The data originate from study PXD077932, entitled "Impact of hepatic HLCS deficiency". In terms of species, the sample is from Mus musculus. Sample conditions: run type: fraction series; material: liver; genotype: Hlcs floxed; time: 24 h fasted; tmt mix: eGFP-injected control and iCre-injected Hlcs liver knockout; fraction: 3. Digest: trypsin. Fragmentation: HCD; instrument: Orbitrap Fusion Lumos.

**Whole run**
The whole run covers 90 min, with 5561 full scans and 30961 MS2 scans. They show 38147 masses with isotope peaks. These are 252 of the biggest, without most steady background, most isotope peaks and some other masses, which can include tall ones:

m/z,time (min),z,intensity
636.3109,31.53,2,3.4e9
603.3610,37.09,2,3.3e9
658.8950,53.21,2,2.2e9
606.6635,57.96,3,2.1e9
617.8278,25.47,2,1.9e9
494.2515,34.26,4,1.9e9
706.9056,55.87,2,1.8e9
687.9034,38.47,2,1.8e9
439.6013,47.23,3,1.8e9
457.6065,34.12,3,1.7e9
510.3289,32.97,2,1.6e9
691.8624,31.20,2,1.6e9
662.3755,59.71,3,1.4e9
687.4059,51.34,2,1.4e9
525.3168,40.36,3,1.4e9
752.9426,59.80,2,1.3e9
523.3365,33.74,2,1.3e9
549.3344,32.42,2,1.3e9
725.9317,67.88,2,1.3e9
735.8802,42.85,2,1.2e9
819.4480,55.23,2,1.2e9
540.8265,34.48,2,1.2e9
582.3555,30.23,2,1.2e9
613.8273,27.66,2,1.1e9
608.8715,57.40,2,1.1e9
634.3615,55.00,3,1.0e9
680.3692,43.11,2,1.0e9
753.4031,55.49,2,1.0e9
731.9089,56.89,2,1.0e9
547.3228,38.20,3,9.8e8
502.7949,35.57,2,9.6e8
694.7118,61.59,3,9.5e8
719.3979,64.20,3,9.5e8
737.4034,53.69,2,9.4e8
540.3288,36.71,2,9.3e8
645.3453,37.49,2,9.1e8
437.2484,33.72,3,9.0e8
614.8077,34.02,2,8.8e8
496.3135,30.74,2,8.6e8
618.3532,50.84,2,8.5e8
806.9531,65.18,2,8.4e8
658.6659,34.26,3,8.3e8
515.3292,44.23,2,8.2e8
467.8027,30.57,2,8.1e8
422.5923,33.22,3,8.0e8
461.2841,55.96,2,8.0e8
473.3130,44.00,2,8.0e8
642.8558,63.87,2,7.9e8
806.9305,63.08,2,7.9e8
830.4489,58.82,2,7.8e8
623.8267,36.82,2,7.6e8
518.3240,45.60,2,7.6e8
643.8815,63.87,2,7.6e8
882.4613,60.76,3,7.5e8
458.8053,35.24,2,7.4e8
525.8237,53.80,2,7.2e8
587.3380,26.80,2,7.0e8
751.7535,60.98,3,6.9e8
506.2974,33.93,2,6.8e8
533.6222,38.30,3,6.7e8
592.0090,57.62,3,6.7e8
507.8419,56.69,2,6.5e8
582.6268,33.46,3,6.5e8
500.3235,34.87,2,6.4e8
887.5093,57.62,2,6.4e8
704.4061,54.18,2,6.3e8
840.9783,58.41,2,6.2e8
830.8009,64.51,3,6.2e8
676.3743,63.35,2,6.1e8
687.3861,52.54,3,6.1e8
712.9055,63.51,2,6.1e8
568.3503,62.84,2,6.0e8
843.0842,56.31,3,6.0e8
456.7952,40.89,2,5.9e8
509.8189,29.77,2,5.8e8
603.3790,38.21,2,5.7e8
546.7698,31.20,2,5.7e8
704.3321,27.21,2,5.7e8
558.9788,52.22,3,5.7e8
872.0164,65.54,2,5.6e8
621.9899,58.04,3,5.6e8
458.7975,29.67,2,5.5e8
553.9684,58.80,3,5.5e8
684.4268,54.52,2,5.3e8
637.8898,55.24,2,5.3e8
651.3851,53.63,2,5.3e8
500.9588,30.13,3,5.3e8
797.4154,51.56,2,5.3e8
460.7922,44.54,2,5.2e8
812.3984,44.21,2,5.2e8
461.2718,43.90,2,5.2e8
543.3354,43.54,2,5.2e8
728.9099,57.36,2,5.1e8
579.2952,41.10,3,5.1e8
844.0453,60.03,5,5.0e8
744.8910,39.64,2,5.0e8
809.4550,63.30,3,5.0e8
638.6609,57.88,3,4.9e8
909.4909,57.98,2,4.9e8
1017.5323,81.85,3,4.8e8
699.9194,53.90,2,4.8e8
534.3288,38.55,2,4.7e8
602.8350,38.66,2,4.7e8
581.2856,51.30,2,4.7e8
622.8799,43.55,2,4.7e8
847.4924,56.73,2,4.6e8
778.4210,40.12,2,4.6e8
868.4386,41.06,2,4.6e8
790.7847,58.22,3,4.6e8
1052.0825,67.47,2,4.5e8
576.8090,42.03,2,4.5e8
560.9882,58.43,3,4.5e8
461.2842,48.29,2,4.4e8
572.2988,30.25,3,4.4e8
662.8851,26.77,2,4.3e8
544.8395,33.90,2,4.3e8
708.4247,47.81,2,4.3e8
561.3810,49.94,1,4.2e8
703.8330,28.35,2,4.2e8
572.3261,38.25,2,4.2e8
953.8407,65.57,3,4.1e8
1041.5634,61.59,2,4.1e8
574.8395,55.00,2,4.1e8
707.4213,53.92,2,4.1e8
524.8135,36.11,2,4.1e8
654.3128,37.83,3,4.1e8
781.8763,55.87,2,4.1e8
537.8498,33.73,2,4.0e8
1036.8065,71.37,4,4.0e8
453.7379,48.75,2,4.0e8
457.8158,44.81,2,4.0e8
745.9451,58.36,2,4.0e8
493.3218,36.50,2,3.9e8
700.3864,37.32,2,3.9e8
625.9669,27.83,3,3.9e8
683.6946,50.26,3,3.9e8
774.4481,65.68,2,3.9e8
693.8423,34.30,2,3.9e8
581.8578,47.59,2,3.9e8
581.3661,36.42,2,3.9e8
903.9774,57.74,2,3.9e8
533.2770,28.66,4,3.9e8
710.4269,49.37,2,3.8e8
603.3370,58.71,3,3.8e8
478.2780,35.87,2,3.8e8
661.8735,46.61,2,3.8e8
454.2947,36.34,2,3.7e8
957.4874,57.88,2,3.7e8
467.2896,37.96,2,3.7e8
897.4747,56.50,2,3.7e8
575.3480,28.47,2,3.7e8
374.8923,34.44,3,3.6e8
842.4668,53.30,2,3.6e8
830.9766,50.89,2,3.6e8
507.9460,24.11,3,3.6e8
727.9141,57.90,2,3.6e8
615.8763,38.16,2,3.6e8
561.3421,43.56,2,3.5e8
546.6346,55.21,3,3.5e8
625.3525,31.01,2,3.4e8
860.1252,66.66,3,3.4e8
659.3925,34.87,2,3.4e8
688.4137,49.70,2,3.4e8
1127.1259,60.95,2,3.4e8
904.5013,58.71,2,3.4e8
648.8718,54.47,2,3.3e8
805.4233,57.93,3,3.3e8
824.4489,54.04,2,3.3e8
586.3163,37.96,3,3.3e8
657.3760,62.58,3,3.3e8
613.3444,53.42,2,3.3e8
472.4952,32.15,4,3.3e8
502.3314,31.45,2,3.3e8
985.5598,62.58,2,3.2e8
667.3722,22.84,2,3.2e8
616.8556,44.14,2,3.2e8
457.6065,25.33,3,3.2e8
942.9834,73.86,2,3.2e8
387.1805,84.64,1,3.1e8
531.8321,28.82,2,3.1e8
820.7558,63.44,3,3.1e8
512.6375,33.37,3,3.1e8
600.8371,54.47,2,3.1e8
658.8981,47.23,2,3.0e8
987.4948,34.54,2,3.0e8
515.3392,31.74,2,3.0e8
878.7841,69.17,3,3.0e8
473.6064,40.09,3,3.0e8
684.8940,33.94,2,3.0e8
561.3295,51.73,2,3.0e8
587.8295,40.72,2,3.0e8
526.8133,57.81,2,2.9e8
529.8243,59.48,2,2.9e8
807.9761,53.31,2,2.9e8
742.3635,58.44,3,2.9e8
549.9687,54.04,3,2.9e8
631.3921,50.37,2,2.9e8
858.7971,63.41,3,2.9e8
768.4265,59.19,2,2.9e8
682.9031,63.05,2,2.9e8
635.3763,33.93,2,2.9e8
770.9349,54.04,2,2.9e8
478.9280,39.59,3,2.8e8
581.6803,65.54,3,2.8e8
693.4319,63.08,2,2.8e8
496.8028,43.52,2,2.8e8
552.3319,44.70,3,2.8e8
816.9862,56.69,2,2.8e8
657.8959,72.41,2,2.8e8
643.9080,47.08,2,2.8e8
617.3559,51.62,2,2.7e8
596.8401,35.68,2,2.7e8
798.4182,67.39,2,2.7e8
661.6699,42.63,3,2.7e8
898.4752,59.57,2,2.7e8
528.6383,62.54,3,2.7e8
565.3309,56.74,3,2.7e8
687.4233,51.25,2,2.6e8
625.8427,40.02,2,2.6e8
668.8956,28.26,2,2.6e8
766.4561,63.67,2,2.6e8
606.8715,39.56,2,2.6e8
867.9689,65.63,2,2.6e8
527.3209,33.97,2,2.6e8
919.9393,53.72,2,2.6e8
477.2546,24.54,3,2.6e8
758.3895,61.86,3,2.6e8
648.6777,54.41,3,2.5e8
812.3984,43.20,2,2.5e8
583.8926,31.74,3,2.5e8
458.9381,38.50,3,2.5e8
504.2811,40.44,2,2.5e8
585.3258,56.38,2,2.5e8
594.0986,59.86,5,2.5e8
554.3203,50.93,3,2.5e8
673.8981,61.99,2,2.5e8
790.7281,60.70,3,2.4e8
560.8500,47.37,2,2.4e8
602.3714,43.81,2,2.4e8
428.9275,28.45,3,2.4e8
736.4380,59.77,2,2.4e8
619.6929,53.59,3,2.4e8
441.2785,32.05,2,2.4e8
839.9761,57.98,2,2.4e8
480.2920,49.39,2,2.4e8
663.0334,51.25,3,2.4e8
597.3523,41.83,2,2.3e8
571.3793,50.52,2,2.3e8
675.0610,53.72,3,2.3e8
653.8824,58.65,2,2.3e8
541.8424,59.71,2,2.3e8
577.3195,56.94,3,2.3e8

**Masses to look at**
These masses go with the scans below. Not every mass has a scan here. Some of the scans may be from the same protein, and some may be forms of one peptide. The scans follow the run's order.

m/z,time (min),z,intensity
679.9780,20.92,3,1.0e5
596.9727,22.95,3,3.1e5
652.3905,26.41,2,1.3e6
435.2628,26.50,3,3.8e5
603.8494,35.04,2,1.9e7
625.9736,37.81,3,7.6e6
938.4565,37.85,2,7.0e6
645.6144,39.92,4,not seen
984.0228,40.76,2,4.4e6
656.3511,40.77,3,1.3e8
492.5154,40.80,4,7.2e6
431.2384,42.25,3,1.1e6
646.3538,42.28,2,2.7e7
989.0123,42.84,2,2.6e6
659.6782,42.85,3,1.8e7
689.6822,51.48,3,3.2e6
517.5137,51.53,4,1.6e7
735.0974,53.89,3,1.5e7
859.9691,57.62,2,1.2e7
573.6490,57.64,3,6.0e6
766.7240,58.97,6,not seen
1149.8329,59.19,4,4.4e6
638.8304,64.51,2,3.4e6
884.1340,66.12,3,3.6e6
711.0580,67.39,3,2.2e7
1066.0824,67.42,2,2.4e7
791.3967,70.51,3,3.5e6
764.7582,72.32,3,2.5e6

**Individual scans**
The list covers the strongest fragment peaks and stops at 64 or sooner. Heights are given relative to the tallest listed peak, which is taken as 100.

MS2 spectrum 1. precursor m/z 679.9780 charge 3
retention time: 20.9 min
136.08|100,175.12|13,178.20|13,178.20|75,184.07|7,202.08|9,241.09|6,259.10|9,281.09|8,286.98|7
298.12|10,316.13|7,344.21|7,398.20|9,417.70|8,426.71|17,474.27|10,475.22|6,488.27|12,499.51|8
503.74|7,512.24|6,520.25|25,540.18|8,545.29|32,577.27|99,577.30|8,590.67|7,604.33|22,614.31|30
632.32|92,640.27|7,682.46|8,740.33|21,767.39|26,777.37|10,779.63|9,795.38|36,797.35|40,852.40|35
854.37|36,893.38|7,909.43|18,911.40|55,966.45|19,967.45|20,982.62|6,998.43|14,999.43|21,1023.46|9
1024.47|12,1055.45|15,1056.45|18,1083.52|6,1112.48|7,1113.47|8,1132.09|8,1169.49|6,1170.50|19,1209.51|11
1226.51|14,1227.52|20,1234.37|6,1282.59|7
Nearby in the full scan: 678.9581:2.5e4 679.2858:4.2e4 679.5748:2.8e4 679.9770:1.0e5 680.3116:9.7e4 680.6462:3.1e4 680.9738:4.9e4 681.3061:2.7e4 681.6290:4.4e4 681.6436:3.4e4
Candidate: unknown

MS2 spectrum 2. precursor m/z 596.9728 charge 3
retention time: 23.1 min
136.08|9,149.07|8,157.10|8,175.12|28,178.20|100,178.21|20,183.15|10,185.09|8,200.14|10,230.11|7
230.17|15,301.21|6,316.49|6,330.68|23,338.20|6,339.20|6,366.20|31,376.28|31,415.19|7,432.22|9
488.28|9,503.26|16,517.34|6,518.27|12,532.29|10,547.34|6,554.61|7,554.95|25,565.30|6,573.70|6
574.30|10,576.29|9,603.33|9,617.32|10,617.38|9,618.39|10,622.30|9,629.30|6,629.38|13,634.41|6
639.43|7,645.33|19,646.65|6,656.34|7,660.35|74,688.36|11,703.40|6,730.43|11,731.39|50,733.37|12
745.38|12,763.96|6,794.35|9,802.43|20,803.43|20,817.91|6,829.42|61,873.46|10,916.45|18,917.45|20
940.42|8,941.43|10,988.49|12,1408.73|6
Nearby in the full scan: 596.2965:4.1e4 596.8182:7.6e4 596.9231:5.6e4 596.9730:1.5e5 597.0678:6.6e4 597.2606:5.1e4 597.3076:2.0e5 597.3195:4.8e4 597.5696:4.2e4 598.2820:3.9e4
Candidate: (+229.16)-ASGSAGAAASPSAAAAGER
Confidence: confident, 99%
Other possibilities: nothing close
Annotation: 175.12 (y1 +R), 432.22 (y4 +AGE), 503.26 (y5 +A), 574.30 (y6 +A), 645.33 (y7 +A), 829.42 (y9 +PS), 916.45 (y10 +S), 301.21 (b1 +(+229.16)-A), 532.29 (b4 +SGS), 603.33 (b5 +A), 660.35 (b6 +G), 731.39 (b7 +A), 802.43 (b8 +A), 873.46 (b9 +A), 415.19 (y4-NH3), 703.40 (a7), 230.11 (int(AAS)), 230.17 (cleaved tag), 803.43 (b8 M+1), 917.45 (y10 M+1)

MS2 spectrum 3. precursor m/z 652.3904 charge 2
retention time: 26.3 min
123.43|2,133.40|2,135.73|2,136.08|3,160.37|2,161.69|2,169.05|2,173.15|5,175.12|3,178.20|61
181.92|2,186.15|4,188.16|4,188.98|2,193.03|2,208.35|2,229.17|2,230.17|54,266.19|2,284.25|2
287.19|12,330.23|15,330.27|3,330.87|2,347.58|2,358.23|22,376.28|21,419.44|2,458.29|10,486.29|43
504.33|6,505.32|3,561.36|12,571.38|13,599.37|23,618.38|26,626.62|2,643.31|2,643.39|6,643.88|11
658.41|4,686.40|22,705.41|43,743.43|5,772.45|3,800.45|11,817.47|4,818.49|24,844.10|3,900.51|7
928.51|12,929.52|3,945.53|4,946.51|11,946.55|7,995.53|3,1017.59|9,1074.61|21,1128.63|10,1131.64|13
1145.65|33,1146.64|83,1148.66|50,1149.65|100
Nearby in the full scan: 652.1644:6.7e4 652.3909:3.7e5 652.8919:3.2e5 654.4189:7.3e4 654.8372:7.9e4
Candidate: (+229.16)-GAQLSGGQK(+229.16)
Confidence: confident, 99%
Other possibilities: nothing close
Annotation: 376.28 (y1 +K(+229.16)), 504.33 (y2 +Q), 561.36 (y3 +G), 618.38 (y4 +G), 705.41 (y5 +S), 818.49 (y6 +L), 946.55 (y7 +Q), 1017.59 (y8 +A), 287.19 (b1 +(+229.16)-G), 358.23 (b2 +A), 486.29 (b3 +Q), 599.37 (b4 +L), 686.40 (b5 +S), 743.43 (b6 +G), 800.45 (b7 +G), 928.51 (b8 +Q), 929.52 (y7-NH3), 330.23 (a2), 458.29 (a3), 571.38 (a4), 658.41 (a5), 772.45 (a7), 900.51 (a8), 643.39 (p-H2O^2), 643.88 (p-NH3^2), 230.17 (cleaved tag)

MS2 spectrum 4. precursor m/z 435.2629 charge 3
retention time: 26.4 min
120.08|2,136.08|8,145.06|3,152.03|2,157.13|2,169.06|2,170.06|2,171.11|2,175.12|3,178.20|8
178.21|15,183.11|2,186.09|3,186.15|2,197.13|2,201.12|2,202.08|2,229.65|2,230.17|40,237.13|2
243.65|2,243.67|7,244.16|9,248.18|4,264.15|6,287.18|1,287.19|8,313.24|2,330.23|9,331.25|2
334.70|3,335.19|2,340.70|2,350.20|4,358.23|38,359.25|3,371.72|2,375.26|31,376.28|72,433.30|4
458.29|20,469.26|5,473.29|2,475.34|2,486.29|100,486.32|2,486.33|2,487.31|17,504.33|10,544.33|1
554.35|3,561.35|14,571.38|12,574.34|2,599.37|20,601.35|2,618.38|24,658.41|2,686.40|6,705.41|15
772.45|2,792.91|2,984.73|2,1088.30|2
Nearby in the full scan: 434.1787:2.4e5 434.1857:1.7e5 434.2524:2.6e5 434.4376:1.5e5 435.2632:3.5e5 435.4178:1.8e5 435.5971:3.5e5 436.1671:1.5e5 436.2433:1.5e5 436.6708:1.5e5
Same neutral mass as scan 3, at another charge and at about the same time. The peaks in common include that scan's b3, b4, b5, y1, y2, y3, y4 and y5.
Candidate: (+229.16)-GAQLSGGQK(+229.16)
Confidence: confident, 99%
Other possibilities: nothing close
Annotation: 376.28 (y1 +K(+229.16)), 504.33 (y2 +Q), 561.35 (y3 +G), 618.38 (y4 +G), 705.41 (y5 +S), 287.19 (b1 +(+229.16)-G), 358.23 (b2 +A), 486.29 (b3 +Q), 599.37 (b4 +L), 686.40 (b5 +S), 359.25 (y1-NH3), 486.33 (y2-H2O), 487.31 (y2-NH3), 244.16 (y2-NH3^2), 544.33 (y3-NH3), 601.35 (y4-NH3), 469.26 (b3-NH3), 330.23 (a2), 458.29 (a3), 571.38 (a4), 658.41 (a5), 145.06 (int(SG)), 183.11 (int(LS-H2O)), 186.09 (int(GQ)), 201.12 (int(LS)), 202.08 (int(SGG)), 230.17 (cleaved tag)

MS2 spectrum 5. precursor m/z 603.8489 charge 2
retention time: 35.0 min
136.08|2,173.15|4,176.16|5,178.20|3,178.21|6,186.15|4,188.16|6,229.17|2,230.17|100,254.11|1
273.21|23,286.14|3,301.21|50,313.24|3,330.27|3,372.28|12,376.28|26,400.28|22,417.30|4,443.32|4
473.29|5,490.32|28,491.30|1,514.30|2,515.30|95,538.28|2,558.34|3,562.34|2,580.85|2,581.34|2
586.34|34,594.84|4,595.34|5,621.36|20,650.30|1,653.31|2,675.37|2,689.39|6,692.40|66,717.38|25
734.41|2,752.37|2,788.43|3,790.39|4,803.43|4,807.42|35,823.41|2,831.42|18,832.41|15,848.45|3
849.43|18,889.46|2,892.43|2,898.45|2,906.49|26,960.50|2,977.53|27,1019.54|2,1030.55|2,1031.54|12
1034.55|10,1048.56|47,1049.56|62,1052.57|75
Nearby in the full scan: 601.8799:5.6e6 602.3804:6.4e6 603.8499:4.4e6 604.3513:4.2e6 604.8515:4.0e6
Candidate: (+229.16)-AVDAMNK(+229.16)
Confidence: confident, 99%
Other possibilities: nothing close
Annotation: 376.28 (y1 +K(+229.16)), 490.32 (y2 +N), 621.36 (y3 +M), 692.40 (y4 +A), 807.42 (y5 +D), 906.49 (y6 +V), 301.21 (b1 +(+229.16)-A), 400.28 (b2 +V), 515.30 (b3 +D), 586.34 (b4 +A), 717.38 (b5 +M), 831.42 (b6 +N), 473.29 (y2-NH3), 675.37 (y4-NH3), 790.39 (y5-NH3), 889.46 (y6-NH3), 273.21 (a1), 372.28 (a2), 558.34 (a4), 689.39 (a5), 803.43 (a6), 594.84 (p-H2O^2), 595.34 (p-NH3^2), 286.14 (int(VDA)), 230.17 (cleaved tag)

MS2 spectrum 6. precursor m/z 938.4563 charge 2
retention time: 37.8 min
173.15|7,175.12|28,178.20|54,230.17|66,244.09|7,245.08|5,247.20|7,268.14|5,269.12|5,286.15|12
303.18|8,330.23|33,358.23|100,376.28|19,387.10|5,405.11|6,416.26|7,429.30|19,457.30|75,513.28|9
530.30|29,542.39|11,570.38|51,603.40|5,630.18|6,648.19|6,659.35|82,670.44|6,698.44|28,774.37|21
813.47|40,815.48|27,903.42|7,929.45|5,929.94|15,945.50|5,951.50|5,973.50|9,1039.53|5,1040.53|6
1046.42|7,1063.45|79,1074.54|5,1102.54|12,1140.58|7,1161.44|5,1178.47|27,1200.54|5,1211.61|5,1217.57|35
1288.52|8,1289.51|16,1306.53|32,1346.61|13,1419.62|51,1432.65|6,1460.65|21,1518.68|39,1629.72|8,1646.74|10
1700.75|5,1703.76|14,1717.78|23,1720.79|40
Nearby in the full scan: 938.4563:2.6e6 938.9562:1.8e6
Candidate: (+229.16)-QVIQDC(+57.02)EDENIQR
Confidence: confident, 99%
Other possibilities: nothing close
Annotation: 175.12 (y1 +R), 303.18 (y2 +Q), 416.26 (y3 +I), 530.30 (y4 +N), 659.35 (y5 +E), 774.37 (y6 +D), 903.42 (y7 +E), 1063.45 (y8 +C(+57.02)), 1178.47 (y9 +D), 1306.53 (y10 +Q), 1419.62 (y11 +I), 1518.68 (y12 +V), 358.23 (b1 +(+229.16)-Q), 457.30 (b2 +V), 570.38 (b3 +I), 698.44 (b4 +Q), 813.47 (b5 +D), 973.50 (b6 +C(+57.02)), 1102.54 (b7 +E), 1217.57 (b8 +D), 1346.61 (b9 +E), 1460.65 (b10 +N), 286.15 (y2-NH3), 513.28 (y4-NH3), 1046.42 (y8-NH3), 1161.44 (y9-NH3), 1288.52 (y10-H2O), 1289.51 (y10-NH3), 1200.54 (b8-NH3), 330.23 (a1), 429.30 (a2), 542.39 (a3), 670.44 (a4), 945.50 (a6), 1074.54 (a7), 1432.65 (a10), 929.45 (p-H2O^2), 929.94 (p-NH3^2), 244.09 (int(QD)), 245.08 (int(ED)), 387.10 (int(DC(+57.02)E-H2O)), 405.11 (int(DC(+57.02)E)), 230.17 (cleaved tag)

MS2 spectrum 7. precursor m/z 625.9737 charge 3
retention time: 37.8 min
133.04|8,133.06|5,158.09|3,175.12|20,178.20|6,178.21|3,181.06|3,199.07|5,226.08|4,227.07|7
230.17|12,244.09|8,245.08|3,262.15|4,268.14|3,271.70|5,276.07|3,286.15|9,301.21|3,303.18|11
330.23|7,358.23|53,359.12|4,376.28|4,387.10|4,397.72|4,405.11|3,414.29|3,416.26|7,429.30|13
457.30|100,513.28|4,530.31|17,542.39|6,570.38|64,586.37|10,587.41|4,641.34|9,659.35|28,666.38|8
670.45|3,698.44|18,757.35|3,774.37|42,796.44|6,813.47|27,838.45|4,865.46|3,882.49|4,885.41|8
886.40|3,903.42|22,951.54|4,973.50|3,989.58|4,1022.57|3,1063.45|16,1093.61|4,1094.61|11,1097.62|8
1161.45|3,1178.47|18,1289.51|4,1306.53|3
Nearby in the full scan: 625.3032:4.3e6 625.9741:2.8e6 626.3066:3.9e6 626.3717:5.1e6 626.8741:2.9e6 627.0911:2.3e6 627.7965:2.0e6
The same neutral mass as scan 6, at another charge and at about the same time. Recurring here: that scan's y3, y4, y5, y6, y7, y8, y9 and y10.
Candidate: (+229.16)-QVIQDC(+57.02)EDENIQR
Confidence: confident, 99%
Other possibilities: nothing close
Annotation: 175.12 (y1 +R), 303.18 (y2 +Q), 416.26 (y3 +I), 530.31 (y4 +N), 659.35 (y5 +E), 774.37 (y6 +D), 903.42 (y7 +E), 1063.45 (y8 +C(+57.02)), 1178.47 (y9 +D), 1306.53 (y10 +Q), 358.23 (b1 +(+229.16)-Q), 457.30 (b2 +V), 570.38 (b3 +I), 698.44 (b4 +Q), 813.47 (b5 +D), 973.50 (b6 +C(+57.02)), 158.09 (y1-NH3), 286.15 (y2-NH3), 513.28 (y4-NH3), 641.34 (y5-H2O), 757.35 (y6-NH3), 885.41 (y7-H2O), 886.40 (y7-NH3), 1161.45 (y9-NH3), 1289.51 (y10-NH3), 796.44 (b5-NH3), 330.23 (a1), 429.30 (a2), 542.39 (a3), 670.45 (a4), 227.07 (int(ED-H2O)), 244.09 (int(QD)), 245.08 (int(ED)), 276.07 (int(DC(+57.02))), 359.12 (int(DEN)), 387.10 (int(DC(+57.02)E-H2O)), 405.11 (int(DC(+57.02)E)), 133.04 (imm C(cam)), 230.17 (cleaved tag)
Likely interfering peptide: (+229.16)-ALHDQLGLR/2 at m/z 626.37, with 414.29 (b2), 586.37 (y5), 666.38 (b4), 838.45 (y7), 951.54 (y8)

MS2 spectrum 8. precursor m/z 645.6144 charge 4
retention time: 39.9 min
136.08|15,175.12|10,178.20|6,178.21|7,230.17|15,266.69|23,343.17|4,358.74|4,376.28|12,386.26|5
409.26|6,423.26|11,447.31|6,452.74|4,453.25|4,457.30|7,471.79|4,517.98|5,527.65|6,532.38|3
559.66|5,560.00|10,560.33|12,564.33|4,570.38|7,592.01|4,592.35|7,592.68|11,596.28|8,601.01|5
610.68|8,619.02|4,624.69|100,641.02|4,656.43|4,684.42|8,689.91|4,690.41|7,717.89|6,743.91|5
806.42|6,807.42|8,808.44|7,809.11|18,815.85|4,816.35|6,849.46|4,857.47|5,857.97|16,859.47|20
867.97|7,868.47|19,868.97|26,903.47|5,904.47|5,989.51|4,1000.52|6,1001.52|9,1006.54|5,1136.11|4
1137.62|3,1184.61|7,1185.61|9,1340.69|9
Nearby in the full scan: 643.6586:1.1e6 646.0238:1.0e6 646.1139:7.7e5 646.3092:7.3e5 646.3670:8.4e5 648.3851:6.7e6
Candidate: (+229.16)-K(+229.16)EEPPSLRP(+15.99)APPPISGGGYR
Confidence: leaning, 65%
Other possibilities: nothing close
Annotation: 175.12 (y1 +R), 596.28 (y6), 806.42 (y8 +PI), 903.47 (y9 +P), 1000.52 (y10 +P), 1184.61 (y12 +P(+15.99)A), 867.97 (y17^2), 358.74 (b2^2 +(+229.16)-K(+229.16)E), 423.26 (b3^2 +E), 471.79 (b4^2 +P), 559.66 (b11^3), 592.01 (b12^3 +P), 689.91 (b8-NH3^2), 136.08 (imm Y), 230.17 (cleaved tag), 560.00 (b11^3 M+1), 560.33 (b11^3 M+2), 592.35 (b12^3 M+1), 592.68 (b12^3 M+2), 690.41 (b8-NH3^2 M+1), 904.47 (y9 M+1), 1185.61 (y12 M+1)

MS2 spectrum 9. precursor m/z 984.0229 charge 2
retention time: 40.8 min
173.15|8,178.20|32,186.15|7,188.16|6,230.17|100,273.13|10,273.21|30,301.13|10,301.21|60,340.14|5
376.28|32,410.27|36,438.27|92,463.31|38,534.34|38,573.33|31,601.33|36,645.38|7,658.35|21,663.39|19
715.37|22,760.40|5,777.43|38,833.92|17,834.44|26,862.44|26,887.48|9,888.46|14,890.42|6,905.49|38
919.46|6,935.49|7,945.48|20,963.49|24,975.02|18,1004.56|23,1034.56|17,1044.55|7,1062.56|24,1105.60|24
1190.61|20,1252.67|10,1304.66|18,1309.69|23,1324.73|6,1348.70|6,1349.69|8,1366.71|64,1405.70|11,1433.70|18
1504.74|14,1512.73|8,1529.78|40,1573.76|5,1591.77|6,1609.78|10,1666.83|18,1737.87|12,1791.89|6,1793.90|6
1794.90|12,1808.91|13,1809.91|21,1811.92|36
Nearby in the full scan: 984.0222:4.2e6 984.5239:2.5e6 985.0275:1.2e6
Candidate: (+229.16)-AHYGGFTVQNEASK(+229.16)
Confidence: confident, 99%
Other possibilities: nothing close
Annotation: 376.28 (y1 +K(+229.16)), 463.31 (y2 +S), 534.34 (y3 +A), 663.39 (y4 +E), 777.43 (y5 +N), 905.49 (y6 +Q), 1004.56 (y7 +V), 1105.60 (y8 +T), 1252.67 (y9 +F), 1309.69 (y10 +G), 1366.71 (y11 +G), 1529.78 (y12 +Y), 1666.83 (y13 +H), 833.92 (y13^2), 301.21 (b1 +(+229.16)-A), 438.27 (b2 +H), 601.33 (b3 +Y), 658.35 (b4 +G), 715.37 (b5 +G), 862.44 (b6 +F), 963.49 (b7 +T), 1062.56 (b8 +V), 1190.61 (b9 +Q), 1304.66 (b10 +N), 1433.70 (b11 +E), 1504.74 (b12 +A), 1591.77 (b13 +S), 645.38 (y4-H2O), 760.40 (y5-NH3), 887.48 (y6-H2O), 888.46 (y6-NH3), 1348.70 (y11-H2O), 1349.69 (y11-NH3), 945.48 (b7-H2O), 1044.55 (b8-H2O), 1573.76 (b13-H2O), 273.21 (a1), 410.27 (a2), 573.33 (a3), 834.44 (a6), 935.49 (a7), 1034.56 (a8), 1405.70 (a11), 975.02 (p-H2O^2), 273.13 (int(HY-CO)), 301.13 (int(HY)), 230.17 (cleaved tag)

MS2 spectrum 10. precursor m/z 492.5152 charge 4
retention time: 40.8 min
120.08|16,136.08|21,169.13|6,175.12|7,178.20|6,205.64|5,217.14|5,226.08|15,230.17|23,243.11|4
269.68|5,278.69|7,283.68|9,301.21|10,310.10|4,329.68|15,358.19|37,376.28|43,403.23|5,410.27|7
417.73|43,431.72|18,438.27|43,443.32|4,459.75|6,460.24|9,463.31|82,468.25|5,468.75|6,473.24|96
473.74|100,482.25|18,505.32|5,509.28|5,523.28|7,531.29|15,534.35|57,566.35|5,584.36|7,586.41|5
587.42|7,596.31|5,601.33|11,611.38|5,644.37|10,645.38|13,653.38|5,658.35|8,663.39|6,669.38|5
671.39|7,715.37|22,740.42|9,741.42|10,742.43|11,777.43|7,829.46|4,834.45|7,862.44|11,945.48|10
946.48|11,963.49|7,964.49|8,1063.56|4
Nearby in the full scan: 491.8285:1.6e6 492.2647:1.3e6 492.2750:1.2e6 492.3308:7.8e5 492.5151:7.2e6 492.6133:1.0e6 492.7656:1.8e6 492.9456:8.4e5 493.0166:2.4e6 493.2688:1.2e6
The same neutral mass as scan 9, in a different charge state and at about the same time. Recurring here: scan 9's b5, b6, b7, y1, y2, y3, y4 and y5.
Candidate: (+229.16)-AHYGGFTVQNEASK(+229.16)
Confidence: confident, 99%
Other possibilities: nothing close
Annotation: 376.28 (y1 +K(+229.16)), 463.31 (y2 +S), 534.35 (y3 +A), 663.39 (y4 +E), 777.43 (y5 +N), 301.21 (b1 +(+229.16)-A), 438.27 (b2 +H), 601.33 (b3 +Y), 658.35 (b4 +G), 329.68 (b4^2), 715.37 (b5 +G), 358.19 (b5^2), 862.44 (b6 +F), 431.72 (b6^2), 963.49 (b7 +T), 482.25 (b7^2), 645.38 (y4-H2O), 945.48 (b7-H2O), 473.24 (b7-H2O^2), 410.27 (a2), 834.45 (a6), 243.11 (int(QN)), 120.08 (imm F), 136.08 (imm Y), 230.17 (cleaved tag), 473.74 (b7-H2O^2 M+1), 946.48 (b7-H2O M+1), 964.49 (b7 M+1)

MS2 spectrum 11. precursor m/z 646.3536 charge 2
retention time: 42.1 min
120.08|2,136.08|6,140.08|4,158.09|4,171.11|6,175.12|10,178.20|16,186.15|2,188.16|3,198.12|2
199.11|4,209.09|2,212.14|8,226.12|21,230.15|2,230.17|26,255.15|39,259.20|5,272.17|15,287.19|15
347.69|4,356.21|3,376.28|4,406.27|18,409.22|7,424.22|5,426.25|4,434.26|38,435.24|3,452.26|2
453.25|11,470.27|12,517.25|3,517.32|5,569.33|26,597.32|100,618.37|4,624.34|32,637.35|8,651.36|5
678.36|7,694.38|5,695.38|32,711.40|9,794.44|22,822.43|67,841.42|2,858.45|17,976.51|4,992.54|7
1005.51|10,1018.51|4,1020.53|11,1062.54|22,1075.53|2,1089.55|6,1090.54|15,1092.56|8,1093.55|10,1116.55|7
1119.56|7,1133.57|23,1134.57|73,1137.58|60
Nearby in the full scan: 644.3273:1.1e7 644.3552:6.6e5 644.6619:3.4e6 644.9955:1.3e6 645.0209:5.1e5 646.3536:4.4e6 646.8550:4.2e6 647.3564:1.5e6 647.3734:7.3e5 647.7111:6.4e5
Candidate: (+229.16)-GFYPQPTPR
Confidence: confident, 99%
Other possibilities: nothing close
Annotation: 175.12 (y1 +R), 272.17 (y2 +P), 470.27 (y4 +PT), 695.38 (y6 +PQ), 858.45 (y7 +Y), 1005.51 (y8 +F), 287.19 (b1 +(+229.16)-G), 434.26 (b2 +F), 597.32 (b3 +Y), 694.38 (b4 +P), 822.43 (b5 +Q), 1020.53 (b7 +PT), 158.09 (y1-NH3), 255.15 (y2-NH3), 452.26 (y4-H2O), 453.25 (y4-NH3), 678.36 (y6-NH3), 841.42 (y7-NH3), 259.20 (a1), 406.27 (a2), 569.33 (a3), 794.44 (a5), 992.54 (a7), 637.35 (p-H2O^2), 171.11 (int(PT-CO)), 198.12 (int(PQ-CO)), 199.11 (int(PT)), 226.12 (int(PQ)), 424.22 (int(PQPT)), 120.08 (imm F), 136.08 (imm Y), 230.17 (cleaved tag)

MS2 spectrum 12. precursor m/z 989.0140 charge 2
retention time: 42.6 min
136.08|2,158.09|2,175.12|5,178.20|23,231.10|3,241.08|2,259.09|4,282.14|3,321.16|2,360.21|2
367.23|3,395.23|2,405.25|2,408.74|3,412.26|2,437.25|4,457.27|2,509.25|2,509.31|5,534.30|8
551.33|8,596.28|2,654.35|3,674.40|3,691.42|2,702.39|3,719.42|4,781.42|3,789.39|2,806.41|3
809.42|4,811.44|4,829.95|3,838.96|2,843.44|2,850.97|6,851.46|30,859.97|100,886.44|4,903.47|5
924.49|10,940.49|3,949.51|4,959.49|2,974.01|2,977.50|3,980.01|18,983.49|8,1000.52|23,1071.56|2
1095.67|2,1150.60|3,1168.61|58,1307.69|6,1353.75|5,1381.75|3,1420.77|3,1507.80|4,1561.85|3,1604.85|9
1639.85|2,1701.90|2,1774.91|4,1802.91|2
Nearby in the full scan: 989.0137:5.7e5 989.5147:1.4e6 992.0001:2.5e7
Candidate: EEPPSLRPAPPPISGGGYR
Confidence: confident, 99%
Other possibilities: nothing close
Annotation: 175.12 (y1 +R), 509.25 (y5), 596.28 (y6 +S), 806.41 (y8 +PI), 903.47 (y9 +P), 1000.52 (y10 +P), 1071.56 (y11 +A), 1168.61 (y12 +P), 811.44 (y16^2), 859.97 (y17^2 +P), 924.49 (y18^2 +E), 259.09 (b2 +EE), 809.42 (b7), 977.50 (b9 +PA), 1381.75 (b13), 1639.85 (b17), 1802.91 (b18 +Y), 158.09 (y1-NH3), 321.16 (y2-NH3), 789.39 (y8-NH3), 886.44 (y9-NH3), 983.49 (y10-NH3), 1150.60 (y12-H2O), 1307.69 (y13-NH3), 654.35 (y13-NH3^2), 1420.77 (y14-NH3), 1604.85 (y16-NH3), 1701.90 (y17-NH3), 850.97 (y17-H2O^2), 851.46 (y17-NH3^2), 241.08 (b2-H2O), 959.49 (b9-H2O), 1507.80 (b15-H2O), 231.10 (a2), 781.42 (a7), 949.51 (a9), 1353.75 (a13), 1774.91 (a18), 980.01 (p-H2O^2), 282.14 (int(PPS)), 395.23 (int(PPSL)), 405.25 (int(PPPI)), 551.33 (int(PPSLR)), 136.08 (imm Y)

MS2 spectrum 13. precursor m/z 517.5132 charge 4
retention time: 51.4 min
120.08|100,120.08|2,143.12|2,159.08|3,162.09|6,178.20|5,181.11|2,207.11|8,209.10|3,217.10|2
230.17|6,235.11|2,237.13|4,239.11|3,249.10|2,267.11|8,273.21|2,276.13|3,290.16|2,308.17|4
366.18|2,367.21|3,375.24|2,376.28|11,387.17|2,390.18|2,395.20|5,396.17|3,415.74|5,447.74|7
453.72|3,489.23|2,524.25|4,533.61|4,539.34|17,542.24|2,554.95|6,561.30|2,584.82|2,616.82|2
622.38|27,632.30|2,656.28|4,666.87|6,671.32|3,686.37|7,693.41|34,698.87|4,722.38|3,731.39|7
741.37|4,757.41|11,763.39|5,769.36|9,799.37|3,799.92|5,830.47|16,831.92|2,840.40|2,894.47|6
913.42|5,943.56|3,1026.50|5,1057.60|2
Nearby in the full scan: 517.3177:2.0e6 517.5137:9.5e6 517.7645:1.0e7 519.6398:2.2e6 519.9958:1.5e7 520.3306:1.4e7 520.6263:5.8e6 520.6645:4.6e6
Candidate: FSAVHEFQNLHAM(+15.99)YK(+229.16)
Confidence: confident, 99%
Other possibilities: nothing close
Annotation: 376.28 (y1 +K(+229.16)), 539.34 (y2 +Y), 686.37 (y3 +M(+15.99)), 757.41 (y4 +A), 894.47 (y5 +H), 447.74 (y5^2), 561.30 (y7^2 +NL), 698.87 (y9^2 +FQ), 763.39 (y10^2 +E), 831.92 (y11^2 +H), 554.95 (y11^3), 235.11 (b2 +FS), 671.32 (b6), 622.38 (y3-CH4SO), 693.41 (y4-CH4SO), 830.47 (y5-CH4SO), 415.74 (y5-CH4SO^2), 943.56 (y6-CH4SO), 1057.60 (y7-CH4SO), 616.82 (y8-NH3^2), 666.87 (y9-CH4SO^2), 731.39 (y10-CH4SO^2), 799.92 (y11-CH4SO^2), 217.10 (b2-H2O), 207.11 (a2), 159.08 (int(SA)), 181.11 (int(HA-CO)), 209.10 (int(HA)), 237.13 (int(VH)), 239.11 (int(HE-CO)), 249.10 (int(HE-H2O)), 267.11 (int(HE)), 276.13 (int(FQ)), 308.17 (int(AVH)), 366.18 (int(VHE)), 390.18 (int(FQN)), 395.20 (int(SAVH)), 542.24 (int(HEFQ)), 120.08 (imm F), 230.17 (cleaved tag)

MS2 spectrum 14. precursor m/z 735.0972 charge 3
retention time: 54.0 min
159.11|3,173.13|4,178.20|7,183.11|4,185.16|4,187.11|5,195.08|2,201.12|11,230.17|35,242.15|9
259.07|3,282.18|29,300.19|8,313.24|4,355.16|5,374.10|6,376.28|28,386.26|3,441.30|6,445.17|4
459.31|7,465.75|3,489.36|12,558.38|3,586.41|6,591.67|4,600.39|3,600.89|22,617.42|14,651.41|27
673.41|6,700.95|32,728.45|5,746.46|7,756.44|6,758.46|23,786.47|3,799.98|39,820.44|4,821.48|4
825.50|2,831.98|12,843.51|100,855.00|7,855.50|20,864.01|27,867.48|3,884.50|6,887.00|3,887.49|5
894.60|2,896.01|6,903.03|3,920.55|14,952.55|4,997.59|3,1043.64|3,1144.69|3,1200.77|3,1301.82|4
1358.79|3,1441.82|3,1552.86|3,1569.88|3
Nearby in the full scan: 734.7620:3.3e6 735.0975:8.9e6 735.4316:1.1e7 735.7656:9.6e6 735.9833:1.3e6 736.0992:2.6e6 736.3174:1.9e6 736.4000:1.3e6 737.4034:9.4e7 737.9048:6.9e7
Candidate: LSVLQM(+15.99)DVTK(+229.16)PEQIK(+229.16)
Confidence: confident, 99%
Other possibilities: nothing close
Annotation: 376.28 (y1 +K(+229.16)), 489.36 (y2 +I), 617.42 (y3 +Q), 746.46 (y4 +E), 843.51 (y5 +P), 1200.77 (y6 +K(+229.16)), 600.89 (y6^2), 1301.82 (y7 +T), 651.41 (y7^2), 700.95 (y8^2 +V), 758.46 (y9^2 +D), 831.98 (y10^2 +M(+15.99)), 896.01 (y11^2 +Q), 952.55 (y12^2 +L), 201.12 (b2 +LS), 300.19 (b3 +V), 600.39 (y3-NH3), 728.45 (y4-H2O), 825.50 (y5-H2O), 799.98 (y10-CH4SO^2), 864.01 (y11-CH4SO^2), 887.00 (y11-H2O^2), 887.49 (y11-NH3^2), 920.55 (y12-CH4SO^2), 183.11 (b2-H2O), 282.18 (b3-H2O), 173.13 (a2), 159.11 (int(SV-CO)), 187.11 (int(SV)), 242.15 (int(LQ)), 355.16 (int(PEQ)), 441.30 (int(TK(+229.16)-H2O)), 459.31 (int(TK(+229.16))), 558.38 (int(VTK(+229.16))), 673.41 (int(DVTK(+229.16))), 230.17 (cleaved tag)

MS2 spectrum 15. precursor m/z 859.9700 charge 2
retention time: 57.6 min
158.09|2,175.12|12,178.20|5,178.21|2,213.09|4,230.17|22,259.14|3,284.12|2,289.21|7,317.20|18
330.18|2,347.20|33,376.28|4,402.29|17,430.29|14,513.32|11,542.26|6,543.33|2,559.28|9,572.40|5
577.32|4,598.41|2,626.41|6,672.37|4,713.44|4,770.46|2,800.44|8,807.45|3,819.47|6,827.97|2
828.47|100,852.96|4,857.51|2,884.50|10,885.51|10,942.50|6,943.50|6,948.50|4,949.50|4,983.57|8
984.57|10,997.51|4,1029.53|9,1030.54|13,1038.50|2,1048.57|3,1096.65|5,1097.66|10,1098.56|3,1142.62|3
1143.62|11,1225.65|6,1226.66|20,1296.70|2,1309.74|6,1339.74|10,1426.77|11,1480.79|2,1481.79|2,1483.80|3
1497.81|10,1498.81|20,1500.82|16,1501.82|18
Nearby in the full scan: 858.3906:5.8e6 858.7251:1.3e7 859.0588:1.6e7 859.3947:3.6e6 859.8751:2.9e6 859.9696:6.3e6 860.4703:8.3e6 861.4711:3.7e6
Candidate: (+229.16)-SIM(+15.99)ISGNVLPDATR
Confidence: confident, 99%
Other possibilities: nothing close
Annotation: 175.12 (y1 +R), 347.20 (y3 +AT), 559.28 (y5 +PD), 672.37 (y6 +L), 942.50 (y9 +GNV), 1029.53 (y10 +S), 1142.62 (y11 +I), 317.20 (b1 +(+229.16)-S), 430.29 (b2 +I), 577.32 (b3 +M(+15.99)), 948.50 (b7), 158.09 (y1-NH3), 259.14 (y2-NH3), 330.18 (y3-NH3), 542.26 (y5-NH3), 1225.65 (y12-CH4SO), 513.32 (b3-CH4SO), 626.41 (b4-CH4SO), 713.44 (b5-CH4SO), 770.46 (b6-CH4SO), 884.50 (b7-CH4SO), 983.57 (b8-CH4SO), 1030.54 (b8-NH3), 1096.65 (b9-CH4SO), 1143.62 (b9-NH3), 289.21 (a1), 402.29 (a2), 827.97 (p-CH4SO^2), 284.12 (int(PDA)), 230.17 (cleaved tag), 885.51 (b7-CH4SO M+1), 943.50 (y9 M+1), 949.50 (b7 M+1)

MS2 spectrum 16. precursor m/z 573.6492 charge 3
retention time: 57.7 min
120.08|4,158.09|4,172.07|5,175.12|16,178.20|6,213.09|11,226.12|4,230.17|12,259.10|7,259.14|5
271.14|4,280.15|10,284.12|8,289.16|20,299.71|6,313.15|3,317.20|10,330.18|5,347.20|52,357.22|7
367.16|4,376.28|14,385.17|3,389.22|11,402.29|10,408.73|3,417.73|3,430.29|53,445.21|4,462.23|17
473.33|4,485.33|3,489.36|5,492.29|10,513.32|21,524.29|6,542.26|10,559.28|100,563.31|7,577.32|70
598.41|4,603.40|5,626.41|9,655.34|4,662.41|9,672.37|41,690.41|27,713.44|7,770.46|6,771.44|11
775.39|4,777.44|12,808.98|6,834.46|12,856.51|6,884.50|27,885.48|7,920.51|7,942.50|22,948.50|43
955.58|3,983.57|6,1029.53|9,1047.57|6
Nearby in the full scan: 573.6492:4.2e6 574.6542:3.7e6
The same neutral mass as scan 15, at another charge and at about the same time. The peaks in common include scan 15's b3, b7, y1, y3, y5, y6, y9 and y10.
Candidate: (+229.16)-SIM(+15.99)ISGNVLPDATR
Confidence: confident, 99%
Other possibilities: nothing close
Annotation: 175.12 (y1 +R), 347.20 (y3 +AT), 462.23 (y4 +D), 559.28 (y5 +P), 280.15 (y5^2), 672.37 (y6 +L), 771.44 (y7 +V), 885.48 (y8 +N), 942.50 (y9 +G), 1029.53 (y10 +S), 317.20 (b1 +(+229.16)-S), 430.29 (b2 +I), 577.32 (b3 +M(+15.99)), 690.41 (b4 +I), 777.44 (b5 +S), 834.46 (b6 +G), 948.50 (b7 +N), 1047.57 (b8 +V), 158.09 (y1-NH3), 259.14 (y2-NH3), 330.18 (y3-NH3), 445.21 (y4-NH3), 542.26 (y5-NH3), 271.14 (y5-H2O^2), 655.34 (y6-NH3), 513.32 (b3-CH4SO), 626.41 (b4-CH4SO), 713.44 (b5-CH4SO), 770.46 (b6-CH4SO), 884.50 (b7-CH4SO), 983.57 (b8-CH4SO), 402.29 (a2), 662.41 (a4), 920.51 (a7), 172.07 (int(GN)), 213.09 (int(PD)), 259.10 (int(SGN)), 284.12 (int(PDA)), 385.17 (int(PDAT)), 230.17 (cleaved tag)

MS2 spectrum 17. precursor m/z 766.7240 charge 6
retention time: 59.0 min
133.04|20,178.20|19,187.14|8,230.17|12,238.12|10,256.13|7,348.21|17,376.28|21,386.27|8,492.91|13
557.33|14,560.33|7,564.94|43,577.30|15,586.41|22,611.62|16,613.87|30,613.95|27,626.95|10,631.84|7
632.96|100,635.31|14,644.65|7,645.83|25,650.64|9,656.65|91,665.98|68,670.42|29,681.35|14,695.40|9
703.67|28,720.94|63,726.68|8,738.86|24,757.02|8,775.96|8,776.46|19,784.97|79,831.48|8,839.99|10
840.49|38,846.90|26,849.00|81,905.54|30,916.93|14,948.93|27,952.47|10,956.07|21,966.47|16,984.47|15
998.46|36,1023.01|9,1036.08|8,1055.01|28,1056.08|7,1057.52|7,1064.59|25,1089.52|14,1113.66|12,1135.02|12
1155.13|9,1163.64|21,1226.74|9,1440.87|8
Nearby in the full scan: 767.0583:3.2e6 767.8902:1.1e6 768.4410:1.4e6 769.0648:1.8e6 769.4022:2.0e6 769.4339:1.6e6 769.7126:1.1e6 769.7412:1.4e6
Candidate: (+229.16)-RPPDAGGC(+57.02)LHADTDM(+15.99)GVLC(+57.02)PTGC(+57.02)TLQQTLLNQERPIK(+229.16) picked at isotope +1
Confidence: confident, 99%
Other possibilities: nothing close
Annotation: 376.28 (y1 +K(+229.16)), 586.41 (y3 +PI), 1113.66 (y7), 557.33 (y7^2), 1226.74 (y8 +L), 613.87 (y8^2), 670.42 (y9^2 +L), 1440.87 (y10 +T), 720.94 (y10^2), 784.97 (y11^2 +Q), 849.00 (y12^2 +Q), 905.54 (y13^2 +L), 956.07 (y14^2 +T), 1036.08 (y15^2 +C(+57.02)), 1064.59 (y16^2 +G), 1163.64 (y18^2 +PT), 386.27 (b1 +(+229.16)-R), 695.40 (b4 +PPD), 348.21 (b4^2), 577.30 (b9^2), 645.83 (b10^2 +H), 681.35 (b11^2 +A), 738.86 (b12^2 +D), 492.91 (b12^3), 846.90 (b14^2 +TD), 564.94 (b14^3), 613.95 (b15^3 +M(+15.99)), 948.93 (b16^2 +G), 632.96 (b16^3), 998.46 (b17^2 +V), 665.98 (b17^3), 1055.01 (b18^2 +L), 703.67 (b18^3), 1135.02 (b19^2 +C(+57.02)), 757.02 (b19^3), 775.96 (y11-H2O^2), 776.46 (y11-NH3^2), 839.99 (y12-H2O^2), 840.49 (y12-NH3^2), 1056.08 (y16-NH3^2), 1155.13 (y18-NH3^2), 238.12 (int(PTG-H2O)), 256.13 (int(PTG)), 133.04 (imm C(cam)), 230.17 (cleaved tag)

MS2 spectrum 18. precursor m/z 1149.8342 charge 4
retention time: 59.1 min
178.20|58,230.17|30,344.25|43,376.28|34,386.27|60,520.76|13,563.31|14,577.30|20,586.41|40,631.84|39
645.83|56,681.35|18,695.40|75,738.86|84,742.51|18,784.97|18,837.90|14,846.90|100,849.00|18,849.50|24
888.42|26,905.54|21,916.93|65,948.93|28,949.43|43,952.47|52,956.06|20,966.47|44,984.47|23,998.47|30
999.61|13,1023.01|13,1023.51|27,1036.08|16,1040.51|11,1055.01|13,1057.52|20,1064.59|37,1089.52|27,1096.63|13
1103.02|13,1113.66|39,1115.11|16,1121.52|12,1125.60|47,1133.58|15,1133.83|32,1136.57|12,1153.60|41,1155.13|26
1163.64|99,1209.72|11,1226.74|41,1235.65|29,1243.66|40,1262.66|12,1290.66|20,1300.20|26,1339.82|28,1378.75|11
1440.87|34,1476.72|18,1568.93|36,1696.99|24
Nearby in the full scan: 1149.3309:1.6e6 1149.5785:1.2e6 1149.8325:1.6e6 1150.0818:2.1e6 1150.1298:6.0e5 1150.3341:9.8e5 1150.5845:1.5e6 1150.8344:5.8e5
Candidate: (+229.16)-RPPDAGGC(+57.02)LHADTDM(+15.99)GVLC(+57.02)PTGC(+57.02)TLQQTLLNQERPIK(+229.16) picked at isotope +2
Confidence: confident, 99%
Other possibilities: nothing close
Annotation: 376.28 (y1 +K(+229.16)), 586.41 (y3 +PI), 742.51 (y4 +R), 999.61 (y6 +QE), 1113.66 (y7 +N), 1226.74 (y8 +L), 1339.82 (y9 +L), 1440.87 (y10 +T), 1568.93 (y11 +Q), 784.97 (y11^2), 1696.99 (y12 +Q), 849.00 (y12^2), 905.54 (y13^2 +L), 956.06 (y14^2 +T), 1036.08 (y15^2 +C(+57.02)), 1064.59 (y16^2 +G), 1115.11 (y17^2 +T), 1163.64 (y18^2 +P), 1243.66 (y19^2 +C(+57.02)), 1300.20 (y20^2 +L), 386.27 (b1 +(+229.16)-R), 695.40 (b4 +PPD), 1040.51 (b8), 520.76 (b8^2), 1153.60 (b9 +L), 577.30 (b9^2), 1290.66 (b10 +H), 645.83 (b10^2), 681.35 (b11^2 +A), 1476.72 (b12 +D), 738.86 (b12^2), 846.90 (b14^2 +TD), 948.93 (b16^2 +M(+15.99)G), 998.47 (b17^2 +V), 1055.01 (b18^2 +L), 1096.63 (y7-NH3), 1209.72 (y8-NH3), 1155.13 (y18-NH3^2), 1136.57 (b9-NH3), 837.90 (b14-H2O^2), 1125.60 (a9), 1262.66 (a10), 230.17 (cleaved tag), 849.50 (y12^2 M+1), 949.43 (b16^2 M+1)

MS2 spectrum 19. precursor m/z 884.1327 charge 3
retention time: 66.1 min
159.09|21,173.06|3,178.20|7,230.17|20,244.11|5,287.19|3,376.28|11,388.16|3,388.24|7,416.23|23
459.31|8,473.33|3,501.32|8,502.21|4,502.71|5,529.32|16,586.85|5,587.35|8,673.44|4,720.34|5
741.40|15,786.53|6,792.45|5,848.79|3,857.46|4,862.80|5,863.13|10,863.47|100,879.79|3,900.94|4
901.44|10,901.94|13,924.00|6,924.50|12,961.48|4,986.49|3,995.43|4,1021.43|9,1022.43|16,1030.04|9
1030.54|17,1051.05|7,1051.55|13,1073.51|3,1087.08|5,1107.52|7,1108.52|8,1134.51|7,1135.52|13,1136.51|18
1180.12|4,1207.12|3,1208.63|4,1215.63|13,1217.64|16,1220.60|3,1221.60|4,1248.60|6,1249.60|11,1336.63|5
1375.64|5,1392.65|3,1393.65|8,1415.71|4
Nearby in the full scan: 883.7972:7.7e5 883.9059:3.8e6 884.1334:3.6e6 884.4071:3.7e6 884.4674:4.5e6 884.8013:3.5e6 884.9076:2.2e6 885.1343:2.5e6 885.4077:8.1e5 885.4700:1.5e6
Candidate: (+229.16)-GEIPDMNSILDRDDLTIM(+15.99)K(+229.16)
Confidence: fairly confident, 90%
Other possibilities: nothing close
Annotation: 376.28 (y1 +K(+229.16)), 287.19 (b1 +(+229.16)-G), 416.23 (b2 +E), 529.32 (b3 +I), 741.40 (b5 +PD), 986.49 (b7 +MN), 1073.51 (b8 +S), 900.94 (b14^2), 459.31 (y2-CH4SO), 673.44 (y4-CH4SO), 786.53 (y5-CH4SO), 388.24 (a2), 501.32 (a3), 862.80 (p-CH4SO^3), 230.17 (cleaved tag), 863.13 (p-CH4SO^3 M+1)

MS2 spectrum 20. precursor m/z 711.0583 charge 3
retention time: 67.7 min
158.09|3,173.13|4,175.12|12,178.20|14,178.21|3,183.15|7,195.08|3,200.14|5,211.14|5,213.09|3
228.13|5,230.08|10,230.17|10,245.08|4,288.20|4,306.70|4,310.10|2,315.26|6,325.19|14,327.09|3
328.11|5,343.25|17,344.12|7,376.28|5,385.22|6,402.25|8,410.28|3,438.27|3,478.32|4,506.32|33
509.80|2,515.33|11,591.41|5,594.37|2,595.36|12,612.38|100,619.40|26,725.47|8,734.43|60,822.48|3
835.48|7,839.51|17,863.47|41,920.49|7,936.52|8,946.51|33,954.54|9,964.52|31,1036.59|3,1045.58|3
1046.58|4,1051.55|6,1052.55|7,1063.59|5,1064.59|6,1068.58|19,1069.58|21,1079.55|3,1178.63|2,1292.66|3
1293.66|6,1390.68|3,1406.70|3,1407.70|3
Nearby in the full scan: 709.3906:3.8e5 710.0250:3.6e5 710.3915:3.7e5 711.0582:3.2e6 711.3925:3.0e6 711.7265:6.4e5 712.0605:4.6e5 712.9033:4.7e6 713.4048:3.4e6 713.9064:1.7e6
Candidate: (+229.16)-LYIDETVNDNIPLNLR
Confidence: confident, 99%
Other possibilities: nothing close
Annotation: 175.12 (y1 +R), 288.20 (y2 +L), 402.25 (y3 +N), 515.33 (y4 +L), 612.38 (y5 +P), 306.70 (y5^2), 725.47 (y6 +I), 839.51 (y7 +N), 954.54 (y8 +D), 1068.58 (y9 +N), 343.25 (b1 +(+229.16)-L), 506.32 (b2 +Y), 619.40 (b3 +I), 734.43 (b4 +D), 863.47 (b5 +E), 964.52 (b6 +T), 1063.59 (b7 +V), 1292.66 (b9 +ND), 1406.70 (b10 +N), 158.09 (y1-NH3), 385.22 (y3-NH3), 595.36 (y5-NH3), 822.48 (y7-NH3), 936.52 (y8-H2O), 1051.55 (y9-NH3), 946.51 (b6-H2O), 1045.58 (b7-H2O), 315.26 (a1), 478.32 (a2), 591.41 (a3), 835.48 (a5), 183.15 (int(IP-CO)), 200.14 (int(NI-CO)), 211.14 (int(IP)), 228.13 (int(NI)), 230.08 (int(ND)), 245.08 (int(DE)), 325.19 (int(NIP)), 344.12 (int(NDN)), 438.27 (int(NIPL)), 230.17 (cleaved tag), 1052.55 (y9-NH3 M+1), 1064.59 (b7 M+1), 1069.58 (y9 M+1), 1407.70 (b10 M+1)

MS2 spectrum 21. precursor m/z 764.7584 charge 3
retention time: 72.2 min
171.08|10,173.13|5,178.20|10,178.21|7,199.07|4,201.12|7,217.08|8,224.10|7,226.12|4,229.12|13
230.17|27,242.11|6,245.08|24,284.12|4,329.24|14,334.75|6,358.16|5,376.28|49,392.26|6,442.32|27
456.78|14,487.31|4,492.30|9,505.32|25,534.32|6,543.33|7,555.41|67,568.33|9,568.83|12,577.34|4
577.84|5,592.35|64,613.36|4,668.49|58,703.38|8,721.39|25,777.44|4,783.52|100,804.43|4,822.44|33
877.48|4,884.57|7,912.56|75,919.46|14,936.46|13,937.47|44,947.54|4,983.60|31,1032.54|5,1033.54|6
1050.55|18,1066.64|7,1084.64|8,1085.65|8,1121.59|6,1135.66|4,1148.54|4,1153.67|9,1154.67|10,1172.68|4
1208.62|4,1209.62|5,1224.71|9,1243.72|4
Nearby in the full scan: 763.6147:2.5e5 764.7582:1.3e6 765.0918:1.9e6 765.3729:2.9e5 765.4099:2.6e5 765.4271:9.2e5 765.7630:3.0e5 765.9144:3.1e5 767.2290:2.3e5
Candidate: (+229.16)-VLLLDEATSALDTESEK(+229.16)
Confidence: confident, 99%
Other possibilities: nothing close
Annotation: 376.28 (y1 +K(+229.16)), 505.32 (y2 +E), 592.35 (y3 +S), 721.39 (y4 +E), 822.44 (y5 +T), 937.47 (y6 +D), 1050.55 (y7 +L), 1121.59 (y8 +A), 1208.62 (y9 +S), 329.24 (b1 +(+229.16)-V), 442.32 (b2 +L), 555.41 (b3 +L), 668.49 (b4 +L), 783.52 (b5 +D), 912.56 (b6 +E), 983.60 (b7 +A), 1084.64 (b8 +T), 487.31 (y2-H2O), 703.38 (y4-H2O), 804.43 (y5-H2O), 919.46 (y6-H2O), 1032.54 (y7-H2O), 1066.64 (b8-H2O), 1153.67 (b9-H2O), 1224.71 (b10-H2O), 884.57 (a6), 199.07 (int(DT-H2O)), 201.12 (int(LD-CO)), 217.08 (int(DT)), 229.12 (int(LD)), 245.08 (int(DE)), 358.16 (int(LDE)), 230.17 (cleaved tag), 1033.54 (y7-H2O M+1), 1085.65 (b8 M+1), 1154.67 (b9-H2O M+1), 1209.62 (y9 M+1)

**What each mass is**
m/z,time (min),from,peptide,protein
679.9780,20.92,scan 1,unknown,-
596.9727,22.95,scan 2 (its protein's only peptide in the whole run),(+229.16)-ASGSAGAAASPSAAAAGER,Stim2 (rests on one peptide)
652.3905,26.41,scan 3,(+229.16)-GAQLSGGQK(+229.16),Abcb4 (or a close relative)
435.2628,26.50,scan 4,(+229.16)-GAQLSGGQK(+229.16),Abcb4 (or a close relative)
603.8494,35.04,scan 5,(+229.16)-AVDAMNK(+229.16),Gys2
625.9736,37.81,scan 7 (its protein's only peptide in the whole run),(+229.16)-QVIQDC(+57.02)EDENIQR,Itga1 (rests on one peptide)
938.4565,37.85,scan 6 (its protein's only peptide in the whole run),(+229.16)-QVIQDC(+57.02)EDENIQR,Itga1 (rests on one peptide)
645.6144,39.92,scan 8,(+229.16)-K(+229.16)EEPPSLRP(+15.99)APPPISGGGYR (uncertain),"Fgb, if the peptide is right"
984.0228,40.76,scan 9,(+229.16)-AHYGGFTVQNEASK(+229.16),Fgb
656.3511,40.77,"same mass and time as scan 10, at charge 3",(+229.16)-AHYGGFTVQNEASK(+229.16),Fgb
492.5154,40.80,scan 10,(+229.16)-AHYGGFTVQNEASK(+229.16),Fgb
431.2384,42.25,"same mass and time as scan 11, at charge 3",(+229.16)-GFYPQPTPR,Hsd17b2
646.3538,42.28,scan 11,(+229.16)-GFYPQPTPR,Hsd17b2
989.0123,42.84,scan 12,EEPPSLRPAPPPISGGGYR,Fgb
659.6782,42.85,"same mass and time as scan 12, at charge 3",EEPPSLRPAPPPISGGGYR,Fgb
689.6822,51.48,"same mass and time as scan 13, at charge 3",FSAVHEFQNLHAM(+15.99)YK(+229.16),Gys2
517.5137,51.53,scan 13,FSAVHEFQNLHAM(+15.99)YK(+229.16),Gys2
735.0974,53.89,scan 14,LSVLQM(+15.99)DVTK(+229.16)PEQIK(+229.16),Hsd17b2
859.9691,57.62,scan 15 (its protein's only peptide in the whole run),(+229.16)-SIM(+15.99)ISGNVLPDATR,Lgals9 (rests on one peptide)
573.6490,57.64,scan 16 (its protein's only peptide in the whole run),(+229.16)-SIM(+15.99)ISGNVLPDATR,Lgals9 (rests on one peptide)
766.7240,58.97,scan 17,(+229.16)-RPPDAGGC(+57.02)LHADTDM(+15.99)GVLC(+57.02)PTGC(+57.02)TLQQTLLNQERPIK(+229.16) picked at isotope +1,Fgb
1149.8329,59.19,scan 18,(+229.16)-RPPDAGGC(+57.02)LHADTDM(+15.99)GVLC(+57.02)PTGC(+57.02)TLQQTLLNQERPIK(+229.16) picked at isotope +2,Fgb
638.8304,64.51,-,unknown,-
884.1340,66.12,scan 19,(+229.16)-GEIPDMNSILDRDDLTIM(+15.99)K(+229.16),Gys2
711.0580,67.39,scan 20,(+229.16)-LYIDETVNDNIPLNLR,Fgb
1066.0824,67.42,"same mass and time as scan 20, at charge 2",(+229.16)-LYIDETVNDNIPLNLR,Fgb
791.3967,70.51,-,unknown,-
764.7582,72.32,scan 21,(+229.16)-VLLLDEATSALDTESEK(+229.16),Abcb4

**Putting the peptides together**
- Scans 3, 4 and 21: 2 peptides of Phosphatidylcholine translocator ABCB4 (Abcb4, P21440). These scans cover residues 527-535 and 1192-1208 of its 1276 residues. 1 of the peptides could also come from a close relative.
- Scans 5, 13 and 19: 3 peptides of Glycogen [starch] synthase, liver (Gys2, Q8VCB3). These scans cover residues 91-97, 287-301 and 411-429 of its 704 residues.
- Scans 9, 10, 12, 17, 18 and 20: 4 peptides of Fibrinogen beta chain (Fgb, Q8K0E8). These scans cover residues 44-62, 78-114, 171-186 and 344-357 of its 481 residues. Scan 8 may belong here too.
- Scans 11 and 14: 2 peptides of Estradiol 17-beta-dehydrogenase 2 (Hsd17b2, P51658). These scans cover residues 133-147 and 367-375 of its 381 residues.